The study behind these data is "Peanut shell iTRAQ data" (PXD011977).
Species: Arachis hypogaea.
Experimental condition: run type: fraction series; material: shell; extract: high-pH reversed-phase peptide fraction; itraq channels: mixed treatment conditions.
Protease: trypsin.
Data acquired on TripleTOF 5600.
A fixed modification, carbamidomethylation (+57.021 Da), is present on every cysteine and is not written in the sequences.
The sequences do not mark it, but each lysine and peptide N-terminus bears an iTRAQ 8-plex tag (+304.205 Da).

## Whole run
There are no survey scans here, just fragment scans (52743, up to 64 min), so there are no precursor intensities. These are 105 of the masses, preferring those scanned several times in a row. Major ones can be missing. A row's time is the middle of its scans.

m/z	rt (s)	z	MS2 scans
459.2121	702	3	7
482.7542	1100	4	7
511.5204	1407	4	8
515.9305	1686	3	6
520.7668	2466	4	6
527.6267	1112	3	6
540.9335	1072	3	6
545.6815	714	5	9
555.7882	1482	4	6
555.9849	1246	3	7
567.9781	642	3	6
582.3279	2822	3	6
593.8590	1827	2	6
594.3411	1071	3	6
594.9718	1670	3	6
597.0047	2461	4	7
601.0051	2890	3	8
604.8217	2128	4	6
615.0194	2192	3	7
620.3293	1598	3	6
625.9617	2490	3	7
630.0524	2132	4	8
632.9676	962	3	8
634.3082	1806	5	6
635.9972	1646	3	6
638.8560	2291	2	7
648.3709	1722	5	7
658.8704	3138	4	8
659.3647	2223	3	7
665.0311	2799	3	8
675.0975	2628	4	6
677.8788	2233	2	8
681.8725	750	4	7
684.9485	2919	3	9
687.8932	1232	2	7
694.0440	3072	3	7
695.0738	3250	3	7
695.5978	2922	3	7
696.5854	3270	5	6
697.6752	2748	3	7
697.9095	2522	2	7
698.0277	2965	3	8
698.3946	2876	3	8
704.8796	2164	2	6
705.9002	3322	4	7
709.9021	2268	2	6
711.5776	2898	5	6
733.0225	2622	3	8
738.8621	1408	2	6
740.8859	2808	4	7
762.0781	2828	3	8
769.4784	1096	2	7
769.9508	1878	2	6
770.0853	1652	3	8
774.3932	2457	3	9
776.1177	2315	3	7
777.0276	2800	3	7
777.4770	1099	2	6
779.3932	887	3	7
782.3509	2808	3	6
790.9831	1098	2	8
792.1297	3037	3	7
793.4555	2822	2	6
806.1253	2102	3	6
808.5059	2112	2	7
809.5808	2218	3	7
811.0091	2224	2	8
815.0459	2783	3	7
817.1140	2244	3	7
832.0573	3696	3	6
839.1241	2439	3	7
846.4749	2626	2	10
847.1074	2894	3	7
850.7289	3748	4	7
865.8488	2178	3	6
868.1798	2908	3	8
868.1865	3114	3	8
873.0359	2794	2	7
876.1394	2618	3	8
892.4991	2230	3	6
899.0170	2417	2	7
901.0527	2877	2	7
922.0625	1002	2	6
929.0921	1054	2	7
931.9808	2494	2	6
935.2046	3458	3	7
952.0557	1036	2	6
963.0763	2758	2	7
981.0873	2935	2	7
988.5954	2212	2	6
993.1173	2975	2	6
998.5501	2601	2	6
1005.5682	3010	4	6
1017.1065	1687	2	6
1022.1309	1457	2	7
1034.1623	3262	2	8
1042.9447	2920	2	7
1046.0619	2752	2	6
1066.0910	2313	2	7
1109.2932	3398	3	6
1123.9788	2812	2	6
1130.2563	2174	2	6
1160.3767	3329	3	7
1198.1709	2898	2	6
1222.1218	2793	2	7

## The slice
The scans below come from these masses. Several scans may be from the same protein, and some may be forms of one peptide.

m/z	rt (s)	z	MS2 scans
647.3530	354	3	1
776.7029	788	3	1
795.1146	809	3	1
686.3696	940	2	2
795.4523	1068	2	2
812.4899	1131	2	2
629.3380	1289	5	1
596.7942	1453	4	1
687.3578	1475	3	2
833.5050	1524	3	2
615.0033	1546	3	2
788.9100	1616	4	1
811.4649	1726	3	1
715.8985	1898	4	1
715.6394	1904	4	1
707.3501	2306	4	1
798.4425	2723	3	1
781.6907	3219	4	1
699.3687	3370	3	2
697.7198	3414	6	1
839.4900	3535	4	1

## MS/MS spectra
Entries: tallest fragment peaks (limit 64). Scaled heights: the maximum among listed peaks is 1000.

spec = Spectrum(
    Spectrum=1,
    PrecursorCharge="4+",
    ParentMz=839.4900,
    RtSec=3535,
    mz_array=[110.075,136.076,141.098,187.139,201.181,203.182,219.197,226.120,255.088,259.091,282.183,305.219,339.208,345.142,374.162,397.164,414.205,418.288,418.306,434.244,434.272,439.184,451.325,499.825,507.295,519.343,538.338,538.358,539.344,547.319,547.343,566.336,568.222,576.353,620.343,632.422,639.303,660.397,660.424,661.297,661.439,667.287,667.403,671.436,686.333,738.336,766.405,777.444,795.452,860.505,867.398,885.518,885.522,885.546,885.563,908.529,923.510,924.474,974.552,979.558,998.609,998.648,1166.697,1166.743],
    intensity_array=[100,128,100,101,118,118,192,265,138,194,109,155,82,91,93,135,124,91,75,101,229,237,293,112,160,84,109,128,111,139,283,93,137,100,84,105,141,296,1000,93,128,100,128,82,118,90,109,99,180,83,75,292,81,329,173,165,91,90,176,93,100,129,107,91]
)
Possible sequences:
1. ELIPQLVSVILPPDEEVAEALQESK (prob. 0.90)
Protein: E3 ubiquitin-protein ligase (Ahy_A04g019817, A0A445DGL9)
Peak assignments:
345.142  int(QES)
439.184  int(PPDE)
451.325  y1
519.343  a2
538.358  y2
547.343  b2
632.422  a3
660.424  b3
667.403  y3
777.444  y4-18
795.452  y4
885.546  b5
908.529  y5
979.558  y6
998.609  b6
1166.697  b8-18

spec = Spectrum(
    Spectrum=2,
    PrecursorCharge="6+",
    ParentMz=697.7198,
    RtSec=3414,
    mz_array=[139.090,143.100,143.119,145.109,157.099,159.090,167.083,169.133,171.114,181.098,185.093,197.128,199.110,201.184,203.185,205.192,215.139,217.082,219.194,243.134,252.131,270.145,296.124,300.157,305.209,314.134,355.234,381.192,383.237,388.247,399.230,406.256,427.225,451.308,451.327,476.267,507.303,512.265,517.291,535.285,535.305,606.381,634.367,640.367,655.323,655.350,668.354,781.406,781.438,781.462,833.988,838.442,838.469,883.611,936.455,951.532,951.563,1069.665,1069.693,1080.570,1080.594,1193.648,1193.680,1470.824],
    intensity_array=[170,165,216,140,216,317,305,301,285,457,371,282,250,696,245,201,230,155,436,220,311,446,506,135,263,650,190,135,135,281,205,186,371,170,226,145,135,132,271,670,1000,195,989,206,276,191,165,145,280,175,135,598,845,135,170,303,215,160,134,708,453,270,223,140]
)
Possible sequences:
1. TEVFGLEIPTAIEGVPSEILDPVNTWADKK (prob. 0.90)
Protein: phosphoenolpyruvate carboxykinase (ATP) (Ahy_A08g038631, A0A445BU86)
Peak assignments:
159.090  W immonium
270.145  int(PTA)
296.124  int(PSE-18)
300.157  int(GLE)
314.134  int(PSE)
406.256  b1
451.327  y1
507.303  a2
517.291  b2-18
535.305  b2
606.381  a3
634.367  b3
781.438  b4
833.988  y9(2+)
838.469  b5
883.611  y2
951.532  b6
1069.693  y4
1080.594  b7
1193.680  b8
1470.824  y7

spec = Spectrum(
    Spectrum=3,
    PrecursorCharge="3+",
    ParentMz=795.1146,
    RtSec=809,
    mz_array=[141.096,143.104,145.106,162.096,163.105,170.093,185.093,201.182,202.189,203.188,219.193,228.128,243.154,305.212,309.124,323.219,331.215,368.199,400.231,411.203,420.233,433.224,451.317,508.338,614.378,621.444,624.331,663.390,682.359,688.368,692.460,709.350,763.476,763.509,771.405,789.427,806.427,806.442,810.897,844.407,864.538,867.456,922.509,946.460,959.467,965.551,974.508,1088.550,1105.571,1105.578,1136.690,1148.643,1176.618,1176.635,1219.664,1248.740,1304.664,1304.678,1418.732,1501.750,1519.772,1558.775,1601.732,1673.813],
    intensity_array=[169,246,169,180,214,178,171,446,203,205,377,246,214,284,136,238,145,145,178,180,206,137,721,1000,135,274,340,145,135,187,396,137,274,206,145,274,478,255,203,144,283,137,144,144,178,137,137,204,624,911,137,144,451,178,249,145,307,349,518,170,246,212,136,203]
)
Possible sequences:
1. ERTDALDAAGNTTAAIGK (prob. 0.99)
Protein: H(+)-exporting diphosphatase (Ahy_A09g046664, A0A445BQJ6)
Peak assignments:
305.212  intact tag
451.317  y1
508.338  y2
624.331  b9(2+)
688.368  y12-18(2+)
692.460  y4
763.509  y5
789.427  prec-17(3+)
806.427  b4
810.897  b13(2+)
864.538  y6
1088.550  b7-17
1105.578  b7
1176.618  b8
1304.678  b10
1418.732  b11
1501.750  b12-18
1519.772  b12
1673.813  b14-18

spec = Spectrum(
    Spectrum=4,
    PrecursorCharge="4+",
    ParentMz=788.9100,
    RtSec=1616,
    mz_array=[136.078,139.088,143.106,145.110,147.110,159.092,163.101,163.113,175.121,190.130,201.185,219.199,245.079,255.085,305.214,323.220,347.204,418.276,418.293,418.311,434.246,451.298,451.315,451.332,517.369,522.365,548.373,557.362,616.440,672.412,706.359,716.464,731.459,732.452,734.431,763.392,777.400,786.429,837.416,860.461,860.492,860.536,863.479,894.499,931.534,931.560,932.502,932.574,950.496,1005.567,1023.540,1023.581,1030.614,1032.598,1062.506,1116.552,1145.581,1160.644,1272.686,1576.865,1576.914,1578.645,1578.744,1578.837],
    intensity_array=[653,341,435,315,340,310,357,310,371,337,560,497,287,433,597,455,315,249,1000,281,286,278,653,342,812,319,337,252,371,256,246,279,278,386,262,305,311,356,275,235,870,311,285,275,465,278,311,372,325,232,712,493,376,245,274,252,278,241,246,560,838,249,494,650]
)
Possible sequences:
1. LVVDEAVNDDNSVVSMHPDTMEK (prob. 0.90)
Protein: a variant or close relative of Cell division cycle protein 48 (Ahy_A06g028577, A0A445CRD7)
Peak assignments:
347.204  y3-18(2+)
418.293  b1
451.315  y1
517.369  b2
616.440  b3
731.459  b4
860.492  b5
931.534  b6
1030.614  b7

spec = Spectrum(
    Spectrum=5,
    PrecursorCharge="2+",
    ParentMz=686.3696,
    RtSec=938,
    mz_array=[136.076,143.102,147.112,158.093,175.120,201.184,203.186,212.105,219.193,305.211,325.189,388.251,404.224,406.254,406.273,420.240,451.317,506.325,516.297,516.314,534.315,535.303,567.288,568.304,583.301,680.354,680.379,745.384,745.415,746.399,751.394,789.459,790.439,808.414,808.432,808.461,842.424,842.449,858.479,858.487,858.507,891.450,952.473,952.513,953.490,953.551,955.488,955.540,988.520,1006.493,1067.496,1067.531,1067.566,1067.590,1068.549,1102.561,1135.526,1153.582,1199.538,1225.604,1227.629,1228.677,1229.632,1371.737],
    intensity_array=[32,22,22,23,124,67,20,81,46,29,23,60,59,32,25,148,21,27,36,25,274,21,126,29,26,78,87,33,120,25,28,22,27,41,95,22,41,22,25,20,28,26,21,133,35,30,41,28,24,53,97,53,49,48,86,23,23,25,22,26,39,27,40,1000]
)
Possible sequences:
1. DYSTAILER (prob. 0.90)
Protein: a variant or close relative of Cell division cycle protein 48 (Ahy_A06g028577, A0A445CRD7)
Peak assignments:
136.076  Y immonium
158.093  y1-17
175.120  y1
305.211  intact tag
420.240  b1
583.301  b2
789.459  y7
842.424  b5
952.513  y8
955.488  b6
Apparently also in the isolation window: TQPNIEDM[+15.9949]GALYSAAR, charge 3, m/z 686.34; its peaks: y4 404.224, y5 567.288, y6 680.379, b4 745.415, y8 808.432, b5 858.507, y11 1199.538

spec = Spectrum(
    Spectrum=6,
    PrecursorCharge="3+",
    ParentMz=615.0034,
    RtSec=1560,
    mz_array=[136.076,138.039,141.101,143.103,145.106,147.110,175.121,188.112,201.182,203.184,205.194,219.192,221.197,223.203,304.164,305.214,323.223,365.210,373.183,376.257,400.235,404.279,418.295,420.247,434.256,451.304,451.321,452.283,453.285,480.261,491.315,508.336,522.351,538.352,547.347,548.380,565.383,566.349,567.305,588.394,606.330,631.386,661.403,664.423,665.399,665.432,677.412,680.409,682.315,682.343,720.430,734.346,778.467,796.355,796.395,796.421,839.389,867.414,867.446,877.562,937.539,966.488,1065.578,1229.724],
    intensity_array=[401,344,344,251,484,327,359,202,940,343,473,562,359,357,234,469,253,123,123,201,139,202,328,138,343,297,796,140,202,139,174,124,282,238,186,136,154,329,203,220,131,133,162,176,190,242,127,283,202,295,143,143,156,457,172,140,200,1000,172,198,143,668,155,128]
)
Possible sequences:
1. FDDNAVVLVDK (prob. 0.99)
Protein: 50S ribosomal protein (Ahy_A01g004134, A0A445EV02)
Peak assignments:
305.214  intact tag
451.321  y1
452.283  b1
566.349  y2
567.305  b2
682.343  b3
867.414  b5
877.562  y5
966.488  b6

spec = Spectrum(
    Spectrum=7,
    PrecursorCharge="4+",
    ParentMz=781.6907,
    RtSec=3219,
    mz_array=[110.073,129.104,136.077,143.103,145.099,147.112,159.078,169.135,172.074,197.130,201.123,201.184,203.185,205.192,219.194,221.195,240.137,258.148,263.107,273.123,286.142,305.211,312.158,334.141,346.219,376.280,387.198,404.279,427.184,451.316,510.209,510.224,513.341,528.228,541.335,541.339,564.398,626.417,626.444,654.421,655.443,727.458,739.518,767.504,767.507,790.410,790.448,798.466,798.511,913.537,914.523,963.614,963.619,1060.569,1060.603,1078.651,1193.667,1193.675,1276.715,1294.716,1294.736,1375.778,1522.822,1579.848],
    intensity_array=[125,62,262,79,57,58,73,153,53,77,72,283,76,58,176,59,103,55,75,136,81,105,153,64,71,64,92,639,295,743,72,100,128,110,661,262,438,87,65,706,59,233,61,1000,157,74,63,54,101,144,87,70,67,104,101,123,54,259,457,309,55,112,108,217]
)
Possible sequences:
1. VHILPVDDTVEGVTGNLFDAYLK (prob. 0.99)
Protein: Cell division cycle protein 48 (Ahy_A06g028577, A0A445CRD7)
Peak assignments:
110.073  H immonium
136.077  Y immonium
201.123  int(TV)
305.211  intact tag
334.141  int(FDA)
376.280  a1
404.279  b1
427.184  int(PVDD)
451.316  y1
513.341  a2
528.228  int(PVDDT)
541.339  b2
564.398  y2
626.417  a3
654.421  b3
727.458  y3
767.507  b4
790.448  b12(2+)
798.511  y4
913.537  y5
963.619  b6
1060.603  y6
1078.651  b7
1193.675  b8
1276.715  b9-18
1294.736  b9
1375.778  b10-18
1522.822  b11
1579.848  b12

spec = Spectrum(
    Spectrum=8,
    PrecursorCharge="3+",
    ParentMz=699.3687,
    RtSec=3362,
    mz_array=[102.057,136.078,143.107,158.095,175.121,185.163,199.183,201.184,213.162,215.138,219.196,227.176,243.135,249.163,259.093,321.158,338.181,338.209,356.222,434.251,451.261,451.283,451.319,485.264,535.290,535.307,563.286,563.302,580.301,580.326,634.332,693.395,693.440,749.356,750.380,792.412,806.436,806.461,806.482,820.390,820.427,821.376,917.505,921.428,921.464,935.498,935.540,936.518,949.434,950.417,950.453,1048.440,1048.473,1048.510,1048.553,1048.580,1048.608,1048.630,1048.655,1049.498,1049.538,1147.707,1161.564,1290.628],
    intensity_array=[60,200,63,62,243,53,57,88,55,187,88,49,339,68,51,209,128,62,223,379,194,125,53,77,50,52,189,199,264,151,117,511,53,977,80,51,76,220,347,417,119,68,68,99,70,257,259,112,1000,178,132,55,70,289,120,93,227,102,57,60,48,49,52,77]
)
Possible sequences:
1. EEADAEVLEILELYR (prob. 0.99)
Protein: proline--tRNA ligase (Ahy_B06g080798, A0A444YJ19)
Peak assignments:
136.078  Y immonium
158.095  y1-17
175.121  y1
227.176  int(IL)
321.158  y2-17
338.181  y2
434.251  b1
451.261  y3
535.307  a2
563.286  y4-17
563.302  b2
580.301  y4
634.332  b3
693.395  y5
749.356  b4
806.482  y6
820.390  b5
917.505  y7-18
949.434  b6
1048.510  b7
1048.553  prec(2+)
1048.608  y8
1290.628  b9

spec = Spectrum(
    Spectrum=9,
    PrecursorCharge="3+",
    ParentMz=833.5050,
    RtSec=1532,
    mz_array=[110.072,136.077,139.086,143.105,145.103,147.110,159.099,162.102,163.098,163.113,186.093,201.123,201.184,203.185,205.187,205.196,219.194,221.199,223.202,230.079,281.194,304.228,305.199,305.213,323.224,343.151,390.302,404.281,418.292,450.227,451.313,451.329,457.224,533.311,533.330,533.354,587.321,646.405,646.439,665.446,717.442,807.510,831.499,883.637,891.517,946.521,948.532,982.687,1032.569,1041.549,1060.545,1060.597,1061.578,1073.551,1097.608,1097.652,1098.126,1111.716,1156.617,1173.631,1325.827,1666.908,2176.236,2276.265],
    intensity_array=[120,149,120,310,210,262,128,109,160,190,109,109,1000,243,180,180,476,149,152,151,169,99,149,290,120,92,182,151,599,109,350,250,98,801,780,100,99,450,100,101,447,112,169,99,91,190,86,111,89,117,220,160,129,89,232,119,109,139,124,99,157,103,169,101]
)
Possible sequences:
1. IDIANDNLVDEVKK (prob. 0.99)
Protein: proline--tRNA ligase (Ahy_B06g080798, A0A444YJ19)
Peak assignments:
305.213  intact tag
390.302  a1
418.292  b1
451.313  y1
533.330  b2
646.405  b3
717.442  b4
831.499  b5
891.517  y10(2+)
946.521  b6
982.687  y3
1032.569  y13-17(2+)
1060.545  b7
1111.716  y4
1156.617  b8-17
1173.631  b8
1325.827  y6

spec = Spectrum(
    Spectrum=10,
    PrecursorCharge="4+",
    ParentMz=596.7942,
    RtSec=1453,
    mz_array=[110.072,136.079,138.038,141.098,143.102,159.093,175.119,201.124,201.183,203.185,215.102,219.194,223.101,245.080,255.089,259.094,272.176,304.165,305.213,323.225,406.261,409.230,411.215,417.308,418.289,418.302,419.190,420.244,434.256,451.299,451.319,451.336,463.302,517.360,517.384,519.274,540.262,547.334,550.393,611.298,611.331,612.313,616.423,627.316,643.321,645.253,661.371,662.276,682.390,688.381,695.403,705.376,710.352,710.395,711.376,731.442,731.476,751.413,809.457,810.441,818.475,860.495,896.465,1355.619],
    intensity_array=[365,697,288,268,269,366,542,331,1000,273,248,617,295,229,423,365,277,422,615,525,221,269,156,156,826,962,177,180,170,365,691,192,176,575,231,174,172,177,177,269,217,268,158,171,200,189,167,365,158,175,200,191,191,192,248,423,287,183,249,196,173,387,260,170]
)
Possible sequences:
1. LVVDEAVNDDNSVVAMHPR (prob. 0.99)
Protein: a variant or close relative of Cell division cycle protein 48 (Ahy_A06g028577, A0A445CRD7)
Peak assignments:
110.072  H immonium
175.119  y1
272.176  y2
409.230  y3
418.302  b1
517.360  b2
540.262  y4
611.298  y5
616.423  b3
731.442  b4
809.457  y7
860.495  b5
896.465  y8

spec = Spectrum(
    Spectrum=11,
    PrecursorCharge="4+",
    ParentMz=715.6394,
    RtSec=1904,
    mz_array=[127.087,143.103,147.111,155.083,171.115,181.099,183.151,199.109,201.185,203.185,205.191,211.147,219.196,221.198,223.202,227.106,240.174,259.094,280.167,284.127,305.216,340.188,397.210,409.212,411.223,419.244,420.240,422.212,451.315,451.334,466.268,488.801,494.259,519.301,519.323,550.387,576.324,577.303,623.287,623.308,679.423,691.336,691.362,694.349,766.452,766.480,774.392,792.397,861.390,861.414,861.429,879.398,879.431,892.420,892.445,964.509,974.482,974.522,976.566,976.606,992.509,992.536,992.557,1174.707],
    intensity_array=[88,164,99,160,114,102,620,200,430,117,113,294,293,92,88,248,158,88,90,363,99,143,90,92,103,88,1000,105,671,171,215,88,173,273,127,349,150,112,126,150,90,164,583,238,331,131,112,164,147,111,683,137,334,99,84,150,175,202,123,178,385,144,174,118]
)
Possible sequences:
1. DVGDTSLPEGPIEAPTPLSEVK (prob. 0.99)
Protein: Glycylpeptide N-tetradecanoyltransferase (Ahy_A09g046049, A0A445BNR8)
Peak assignments:
340.188  int(LPE)
411.223  int(PIEA)
420.240  b1
451.315  y1
488.801  y6(2+)
494.259  int(PEGPI)
519.301  b2
550.387  y2
576.324  b3
679.423  y3
691.362  b4
766.452  y4
774.392  b5-18
792.397  b5
861.429  b6-18
879.431  b6
974.522  b7-18
976.606  y6
992.509  b7
1174.707  y8

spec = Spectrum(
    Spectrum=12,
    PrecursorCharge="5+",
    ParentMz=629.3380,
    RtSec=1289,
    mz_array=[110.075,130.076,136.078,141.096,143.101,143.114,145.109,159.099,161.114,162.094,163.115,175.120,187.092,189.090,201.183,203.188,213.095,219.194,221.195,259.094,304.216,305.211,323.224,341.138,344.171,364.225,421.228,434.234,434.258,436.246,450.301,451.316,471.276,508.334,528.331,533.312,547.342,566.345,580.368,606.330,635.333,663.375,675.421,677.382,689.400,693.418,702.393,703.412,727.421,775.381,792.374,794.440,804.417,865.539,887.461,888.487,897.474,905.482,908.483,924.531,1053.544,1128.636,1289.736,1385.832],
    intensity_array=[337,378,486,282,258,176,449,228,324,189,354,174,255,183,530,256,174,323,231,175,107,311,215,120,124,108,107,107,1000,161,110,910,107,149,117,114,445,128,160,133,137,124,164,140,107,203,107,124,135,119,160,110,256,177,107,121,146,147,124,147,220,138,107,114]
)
Possible sequences:
1. ELQETVQYPVEHPEKFEK (prob. 0.90)
Protein: Cell division cycle protein 48 (Ahy_A06g028577, A0A445CRD7)
Peak assignments:
136.078  Y immonium
364.225  y3(2+)
434.258  b1
451.316  y1
547.342  b2
580.368  y2
693.418  y6(2+)
727.421  y3
887.461  b5-18
905.482  b5
924.531  y10(2+)
1385.832  y6

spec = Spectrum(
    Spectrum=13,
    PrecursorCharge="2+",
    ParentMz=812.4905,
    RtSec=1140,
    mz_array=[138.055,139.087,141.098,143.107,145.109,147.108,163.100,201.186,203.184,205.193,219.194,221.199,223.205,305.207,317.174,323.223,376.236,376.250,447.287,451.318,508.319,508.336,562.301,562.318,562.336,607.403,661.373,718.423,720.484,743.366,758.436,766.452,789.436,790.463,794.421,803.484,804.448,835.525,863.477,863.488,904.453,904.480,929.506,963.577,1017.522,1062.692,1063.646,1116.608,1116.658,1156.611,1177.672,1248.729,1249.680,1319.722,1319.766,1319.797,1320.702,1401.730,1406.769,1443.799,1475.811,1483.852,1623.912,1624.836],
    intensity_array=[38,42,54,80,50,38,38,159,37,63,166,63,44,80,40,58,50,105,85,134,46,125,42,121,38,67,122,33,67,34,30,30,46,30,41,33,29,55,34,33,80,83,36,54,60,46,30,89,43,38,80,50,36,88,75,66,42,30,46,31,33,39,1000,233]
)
Possible sequences:
1. AADVGADLVGK (prob. 0.99)
Protein: H(+)-exporting diphosphatase (Ahy_A09g046664, A0A445BQJ6)
Peak assignments:
376.250  b1
447.287  b2
451.318  y1
508.336  y2
562.318  b3
607.403  y3
661.373  b4
720.484  y4
789.436  b6
803.484  prec-18(2+)
835.525  y5
904.480  b7
963.577  y7
1116.608  b9
1177.672  y9
1248.729  y10

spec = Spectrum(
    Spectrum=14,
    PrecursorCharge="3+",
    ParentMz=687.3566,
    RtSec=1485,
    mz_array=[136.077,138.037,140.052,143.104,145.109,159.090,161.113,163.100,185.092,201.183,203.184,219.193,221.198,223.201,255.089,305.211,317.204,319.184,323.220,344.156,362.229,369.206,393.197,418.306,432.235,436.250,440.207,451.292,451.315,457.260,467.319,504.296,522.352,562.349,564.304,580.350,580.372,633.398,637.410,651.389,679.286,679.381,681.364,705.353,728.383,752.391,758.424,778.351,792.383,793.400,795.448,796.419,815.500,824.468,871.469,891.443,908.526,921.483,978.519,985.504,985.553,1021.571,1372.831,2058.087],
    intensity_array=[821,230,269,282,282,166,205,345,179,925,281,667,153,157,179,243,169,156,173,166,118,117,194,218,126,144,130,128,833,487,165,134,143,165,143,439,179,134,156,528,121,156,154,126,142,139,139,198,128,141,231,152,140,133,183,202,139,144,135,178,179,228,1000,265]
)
Possible sequences:
1. AVSSSNAQSSDASLK (prob. 0.25)
Protein: Uncharacterized protein (Ahy_A02g008543, A0A445EEW4), if the peptide is right
Peak assignments:
305.211  intact tag
451.315  y1
562.349  b3
681.364  prec-18(3+)
793.400  y13(2+)
921.483  b7

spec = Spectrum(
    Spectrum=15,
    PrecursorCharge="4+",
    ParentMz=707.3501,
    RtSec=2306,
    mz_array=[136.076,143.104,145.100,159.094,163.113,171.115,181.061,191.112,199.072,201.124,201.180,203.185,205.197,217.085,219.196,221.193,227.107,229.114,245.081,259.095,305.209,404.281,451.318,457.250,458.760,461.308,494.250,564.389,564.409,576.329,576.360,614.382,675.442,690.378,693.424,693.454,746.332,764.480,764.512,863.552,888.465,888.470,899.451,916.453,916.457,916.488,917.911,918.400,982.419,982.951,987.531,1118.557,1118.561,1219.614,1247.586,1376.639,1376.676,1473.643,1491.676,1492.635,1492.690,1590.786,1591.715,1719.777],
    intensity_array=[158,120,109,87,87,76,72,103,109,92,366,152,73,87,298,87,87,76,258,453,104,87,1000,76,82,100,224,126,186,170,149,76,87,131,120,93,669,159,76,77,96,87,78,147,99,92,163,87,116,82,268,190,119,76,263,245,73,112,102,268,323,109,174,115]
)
Possible sequences:
1. RDNPEAMEEDVEDEVAEIK (prob. 0.99)
Protein: Cell division cycle protein 48 (Ahy_A06g028577, A0A445CRD7)
Peak assignments:
171.115  int(VA)
451.318  y1
461.308  b1
564.409  y2
576.329  b2
675.442  y3-18
690.378  b3
693.454  y3
746.332  b10(2+)
764.480  y4
863.552  y5
899.451  b5-17
916.488  b5
917.911  b13(2+)
982.419  b14(2+)
987.531  b6
1118.557  b7
1219.614  y8-17
1247.586  b8
1376.639  b9
1473.643  b10-18
1491.676  b10
1719.777  b12

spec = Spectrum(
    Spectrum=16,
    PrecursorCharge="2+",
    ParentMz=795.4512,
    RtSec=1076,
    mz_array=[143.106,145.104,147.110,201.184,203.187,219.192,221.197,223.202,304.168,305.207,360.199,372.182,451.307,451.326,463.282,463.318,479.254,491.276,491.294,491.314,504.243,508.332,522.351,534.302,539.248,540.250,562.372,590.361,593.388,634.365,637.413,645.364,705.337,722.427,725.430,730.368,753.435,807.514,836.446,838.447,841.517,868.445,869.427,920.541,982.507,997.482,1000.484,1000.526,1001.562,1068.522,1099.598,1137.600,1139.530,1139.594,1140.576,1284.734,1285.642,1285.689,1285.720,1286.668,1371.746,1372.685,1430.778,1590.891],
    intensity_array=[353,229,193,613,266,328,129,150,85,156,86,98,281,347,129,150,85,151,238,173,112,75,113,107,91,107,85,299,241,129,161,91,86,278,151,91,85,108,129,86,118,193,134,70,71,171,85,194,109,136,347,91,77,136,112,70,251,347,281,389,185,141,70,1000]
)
Possible sequences:
1. WVYDEAAK (prob. 0.99)
Protein: NEDD8-activating enzyme E1 catalytic subunit (Ahy_A04g021258, A0A445DJR3)
Peak assignments:
451.326  y1
491.294  b1
522.351  y2
562.372  a2
590.361  b2
593.388  y3
722.427  y4
725.430  a3
753.435  b3
868.445  b4
982.507  y6-18
997.482  b5
1000.526  y6
1068.522  b6
1099.598  y7

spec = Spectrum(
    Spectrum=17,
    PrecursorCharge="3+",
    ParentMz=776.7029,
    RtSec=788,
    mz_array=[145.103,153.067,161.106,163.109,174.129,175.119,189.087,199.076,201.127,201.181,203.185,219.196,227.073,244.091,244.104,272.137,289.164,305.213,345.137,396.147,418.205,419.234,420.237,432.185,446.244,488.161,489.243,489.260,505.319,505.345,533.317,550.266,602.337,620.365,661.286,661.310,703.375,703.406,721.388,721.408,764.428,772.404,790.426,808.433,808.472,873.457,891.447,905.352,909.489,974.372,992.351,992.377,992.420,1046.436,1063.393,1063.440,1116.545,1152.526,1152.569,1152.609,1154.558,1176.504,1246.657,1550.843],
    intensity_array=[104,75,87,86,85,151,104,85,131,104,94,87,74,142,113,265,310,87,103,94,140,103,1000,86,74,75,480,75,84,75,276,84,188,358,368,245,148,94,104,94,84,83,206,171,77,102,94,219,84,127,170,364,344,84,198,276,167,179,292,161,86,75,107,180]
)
Possible sequences:
1. DISTSTQDLASEDGDAENR (prob. 0.99)
Protein: Uncharacterized protein (Ahy_A02g008543, A0A445EEW4)
Peak assignments:
175.119  y1
189.087  int(ST)
244.091  int(QD)
272.137  y2-17
289.164  y2
305.213  intact tag
418.205  y3
420.237  b1
489.243  y4
505.319  a2
533.317  b2
602.337  b3-18
620.365  b3
661.286  y6
703.406  b4-18
721.408  b4
790.426  b5-18
808.433  b5
905.352  y8
909.489  b6
974.372  y9-18
992.377  y9
1063.440  y10
1152.569  b8
1176.504  y11

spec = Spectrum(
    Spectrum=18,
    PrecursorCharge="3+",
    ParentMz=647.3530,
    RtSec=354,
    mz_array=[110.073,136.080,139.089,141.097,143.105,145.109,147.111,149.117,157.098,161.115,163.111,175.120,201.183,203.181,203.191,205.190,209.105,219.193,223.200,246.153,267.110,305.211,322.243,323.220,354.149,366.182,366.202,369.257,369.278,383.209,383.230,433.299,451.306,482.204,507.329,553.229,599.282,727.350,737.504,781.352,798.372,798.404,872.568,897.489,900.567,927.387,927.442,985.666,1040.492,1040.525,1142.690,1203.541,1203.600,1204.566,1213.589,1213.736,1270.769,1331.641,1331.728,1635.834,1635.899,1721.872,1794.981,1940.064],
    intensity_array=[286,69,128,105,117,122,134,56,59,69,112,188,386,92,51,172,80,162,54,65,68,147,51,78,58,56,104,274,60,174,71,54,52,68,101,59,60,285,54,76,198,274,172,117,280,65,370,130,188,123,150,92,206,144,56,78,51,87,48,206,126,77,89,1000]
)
Possible sequences:
1. KYIEAGASEHAR (prob. 0.99)
Protein: H(+)-exporting diphosphatase (Ahy_A09g046664, A0A445BQJ6)
Peak assignments:
110.073  H immonium
175.120  y1
246.153  y2
305.211  intact tag
366.182  y3-17
369.257  b1(2+)
383.209  y3
507.329  b3(2+)
599.282  y5
727.350  y7
737.504  b1
781.352  y8-17
798.372  y8
872.568  a2
900.567  b2
927.442  y9
985.666  a3
1040.525  y10
1142.690  b4
1213.736  b5
1270.769  b6
1940.064  prec

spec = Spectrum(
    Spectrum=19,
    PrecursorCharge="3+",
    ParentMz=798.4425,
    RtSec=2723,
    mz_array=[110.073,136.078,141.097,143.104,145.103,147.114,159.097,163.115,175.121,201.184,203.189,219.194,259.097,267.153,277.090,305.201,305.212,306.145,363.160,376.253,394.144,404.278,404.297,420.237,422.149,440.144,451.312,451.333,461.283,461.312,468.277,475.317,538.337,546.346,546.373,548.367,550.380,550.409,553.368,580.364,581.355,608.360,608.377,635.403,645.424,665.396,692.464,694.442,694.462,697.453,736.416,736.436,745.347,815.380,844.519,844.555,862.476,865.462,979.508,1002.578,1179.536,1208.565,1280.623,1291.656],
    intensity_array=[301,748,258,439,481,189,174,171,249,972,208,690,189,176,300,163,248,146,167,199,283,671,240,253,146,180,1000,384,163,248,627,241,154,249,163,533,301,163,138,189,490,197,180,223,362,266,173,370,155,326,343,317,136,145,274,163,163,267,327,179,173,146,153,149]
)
Possible sequences:
1. VGFGAENNGGALSAFFVK (prob. 0.99)
Protein: FAS1 domain-containing protein (Ahy_A01g004581, A0A445EWG1)
Peak assignments:
305.212  intact tag
306.145  int(SAF)
404.278  b1
451.312  y1
550.380  y2
580.364  a3
608.377  b3
665.396  b4
697.453  y3
736.436  b5
844.519  y4
865.462  b6
979.508  b7
1002.578  y6

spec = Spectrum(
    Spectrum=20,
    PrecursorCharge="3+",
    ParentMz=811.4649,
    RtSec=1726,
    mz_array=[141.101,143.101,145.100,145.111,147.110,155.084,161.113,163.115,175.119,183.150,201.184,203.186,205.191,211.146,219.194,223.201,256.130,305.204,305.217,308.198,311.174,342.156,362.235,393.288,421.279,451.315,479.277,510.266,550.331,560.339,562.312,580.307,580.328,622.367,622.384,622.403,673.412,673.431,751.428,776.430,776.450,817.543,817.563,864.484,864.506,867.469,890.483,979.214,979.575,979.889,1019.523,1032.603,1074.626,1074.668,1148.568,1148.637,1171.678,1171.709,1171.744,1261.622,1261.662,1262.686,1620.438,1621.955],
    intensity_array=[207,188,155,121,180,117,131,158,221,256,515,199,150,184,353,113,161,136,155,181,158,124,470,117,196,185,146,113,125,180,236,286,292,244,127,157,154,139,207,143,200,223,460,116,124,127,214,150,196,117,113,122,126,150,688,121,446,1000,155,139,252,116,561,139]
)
Possible sequences:
1. SSTPVNEEIPPLLEGGGK (prob. 0.99)
Protein: HP domain-containing protein (Ahy_A03g015563, A0A445E0T2)
Peak assignments:
308.198  int(IPP)
421.279  int(IPPL)
451.315  y1
479.277  b2
562.312  b3-18
580.328  b3
622.384  y4
751.428  y5
776.450  b5
864.506  y6
890.483  b6
1019.523  b7
1074.626  y8
1148.568  b8
1171.709  y9
1261.662  b9

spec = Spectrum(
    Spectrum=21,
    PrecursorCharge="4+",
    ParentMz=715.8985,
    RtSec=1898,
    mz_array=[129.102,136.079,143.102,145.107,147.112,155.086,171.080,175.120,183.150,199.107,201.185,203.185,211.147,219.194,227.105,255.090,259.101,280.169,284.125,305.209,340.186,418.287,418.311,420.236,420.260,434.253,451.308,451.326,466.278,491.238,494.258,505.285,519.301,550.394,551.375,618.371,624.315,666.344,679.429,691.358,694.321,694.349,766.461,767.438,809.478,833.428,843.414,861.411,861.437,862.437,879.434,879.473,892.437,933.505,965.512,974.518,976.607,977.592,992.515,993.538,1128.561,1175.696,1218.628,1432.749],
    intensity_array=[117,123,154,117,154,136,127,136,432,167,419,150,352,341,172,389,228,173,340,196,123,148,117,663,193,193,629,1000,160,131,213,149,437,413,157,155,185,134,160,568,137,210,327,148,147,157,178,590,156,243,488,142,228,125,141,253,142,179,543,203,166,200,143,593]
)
Possible sequences:
1. DVGDTSLPEGPIEAPTPLSEVK isolated at M+1 (prob. 0.99)
Protein: Glycylpeptide N-tetradecanoyltransferase (Ahy_A09g046049, A0A445BNR8)
Peak assignments:
284.125  int(PEG)
340.186  int(LPE)
420.236  b1
451.326  y1
494.258  int(PEGPI)
519.301  b2
550.394  y2
679.429  y3
691.358  b4
766.461  y4
861.437  b6-18
862.437  b6-18 iso1
879.434  b6
974.518  b7-18
976.607  y6
992.515  b7
1218.628  b9

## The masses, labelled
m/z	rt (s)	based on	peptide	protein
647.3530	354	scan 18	KYIEAGASEHAR	H(+)-exporting diphosphatase (A0A445BQJ6)
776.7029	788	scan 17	DISTSTQDLASEDGDAENR	Uncharacterized protein (A0A445EEW4)
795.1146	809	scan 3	ERTDALDAAGNTTAAIGK	H(+)-exporting diphosphatase (A0A445BQJ6)
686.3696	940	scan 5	DYSTAILER	a variant or close relative of Cell division cycle protein 48 (A0A445CRD7)
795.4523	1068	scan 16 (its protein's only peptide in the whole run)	WVYDEAAK	NEDD8-activating enzyme E1 catalytic subunit (A0A445DJR3) (rests on one peptide)
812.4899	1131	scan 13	AADVGADLVGK	H(+)-exporting diphosphatase (A0A445BQJ6)
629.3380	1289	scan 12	ELQETVQYPVEHPEKFEK	Cell division cycle protein 48 (A0A445CRD7)
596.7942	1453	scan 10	LVVDEAVNDDNSVVAMHPR	a variant or close relative of Cell division cycle protein 48 (A0A445CRD7)
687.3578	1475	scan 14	AVSSSNAQSSDASLK (only a guess)	Uncharacterized protein (A0A445EEW4), if the peptide is right
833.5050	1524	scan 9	IDIANDNLVDEVKK	proline--tRNA ligase (A0A444YJ19)
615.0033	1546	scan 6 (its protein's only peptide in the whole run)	FDDNAVVLVDK	50S ribosomal protein (A0A445EV02) (rests on one peptide)
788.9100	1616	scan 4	LVVDEAVNDDNSVVSMHPDTMEK	a variant or close relative of Cell division cycle protein 48 (A0A445CRD7)
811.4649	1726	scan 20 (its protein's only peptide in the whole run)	SSTPVNEEIPPLLEGGGK	HP domain-containing protein (A0A445E0T2) (rests on one peptide)
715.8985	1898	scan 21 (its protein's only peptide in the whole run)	DVGDTSLPEGPIEAPTPLSEVK isolated at M+1	Glycylpeptide N-tetradecanoyltransferase (A0A445BNR8) (rests on one peptide)
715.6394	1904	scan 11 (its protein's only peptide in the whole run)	DVGDTSLPEGPIEAPTPLSEVK	Glycylpeptide N-tetradecanoyltransferase (A0A445BNR8) (rests on one peptide)
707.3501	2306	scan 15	RDNPEAMEEDVEDEVAEIK	Cell division cycle protein 48 (A0A445CRD7)
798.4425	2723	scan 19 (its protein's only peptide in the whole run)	VGFGAENNGGALSAFFVK	FAS1 domain-containing protein (A0A445EWG1) (rests on one peptide)
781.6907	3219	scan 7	VHILPVDDTVEGVTGNLFDAYLK	Cell division cycle protein 48 (A0A445CRD7)
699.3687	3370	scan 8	EEADAEVLEILELYR	proline--tRNA ligase (A0A444YJ19)
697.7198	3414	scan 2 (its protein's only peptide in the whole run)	TEVFGLEIPTAIEGVPSEILDPVNTWADKK	phosphoenolpyruvate carboxykinase (ATP) (A0A445BU86) (rests on one peptide)
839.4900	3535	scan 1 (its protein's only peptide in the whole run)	ELIPQLVSVILPPDEEVAEALQESK	E3 ubiquitin-protein ligase (A0A445DGL9) (rests on one peptide)

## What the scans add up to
- Scans 3, 13 and 18: 3 peptides of H(+)-exporting diphosphatase (Ahy_A09g046664, A0A445BQJ6). These scans cover residues 257-267, 530-547 and 701-712 of its 772 residues.
- Scans 4, 5, 7, 10, 12 and 15: 6 peptides of Cell division cycle protein 48 (Ahy_A06g028577, A0A445CRD7) or of its close relatives.
- Scans 8 and 9: 2 peptides of proline--tRNA ligase (Ahy_B06g080798, A0A444YJ19). These scans cover residues 193-207 and 417-430 of its 530 residues.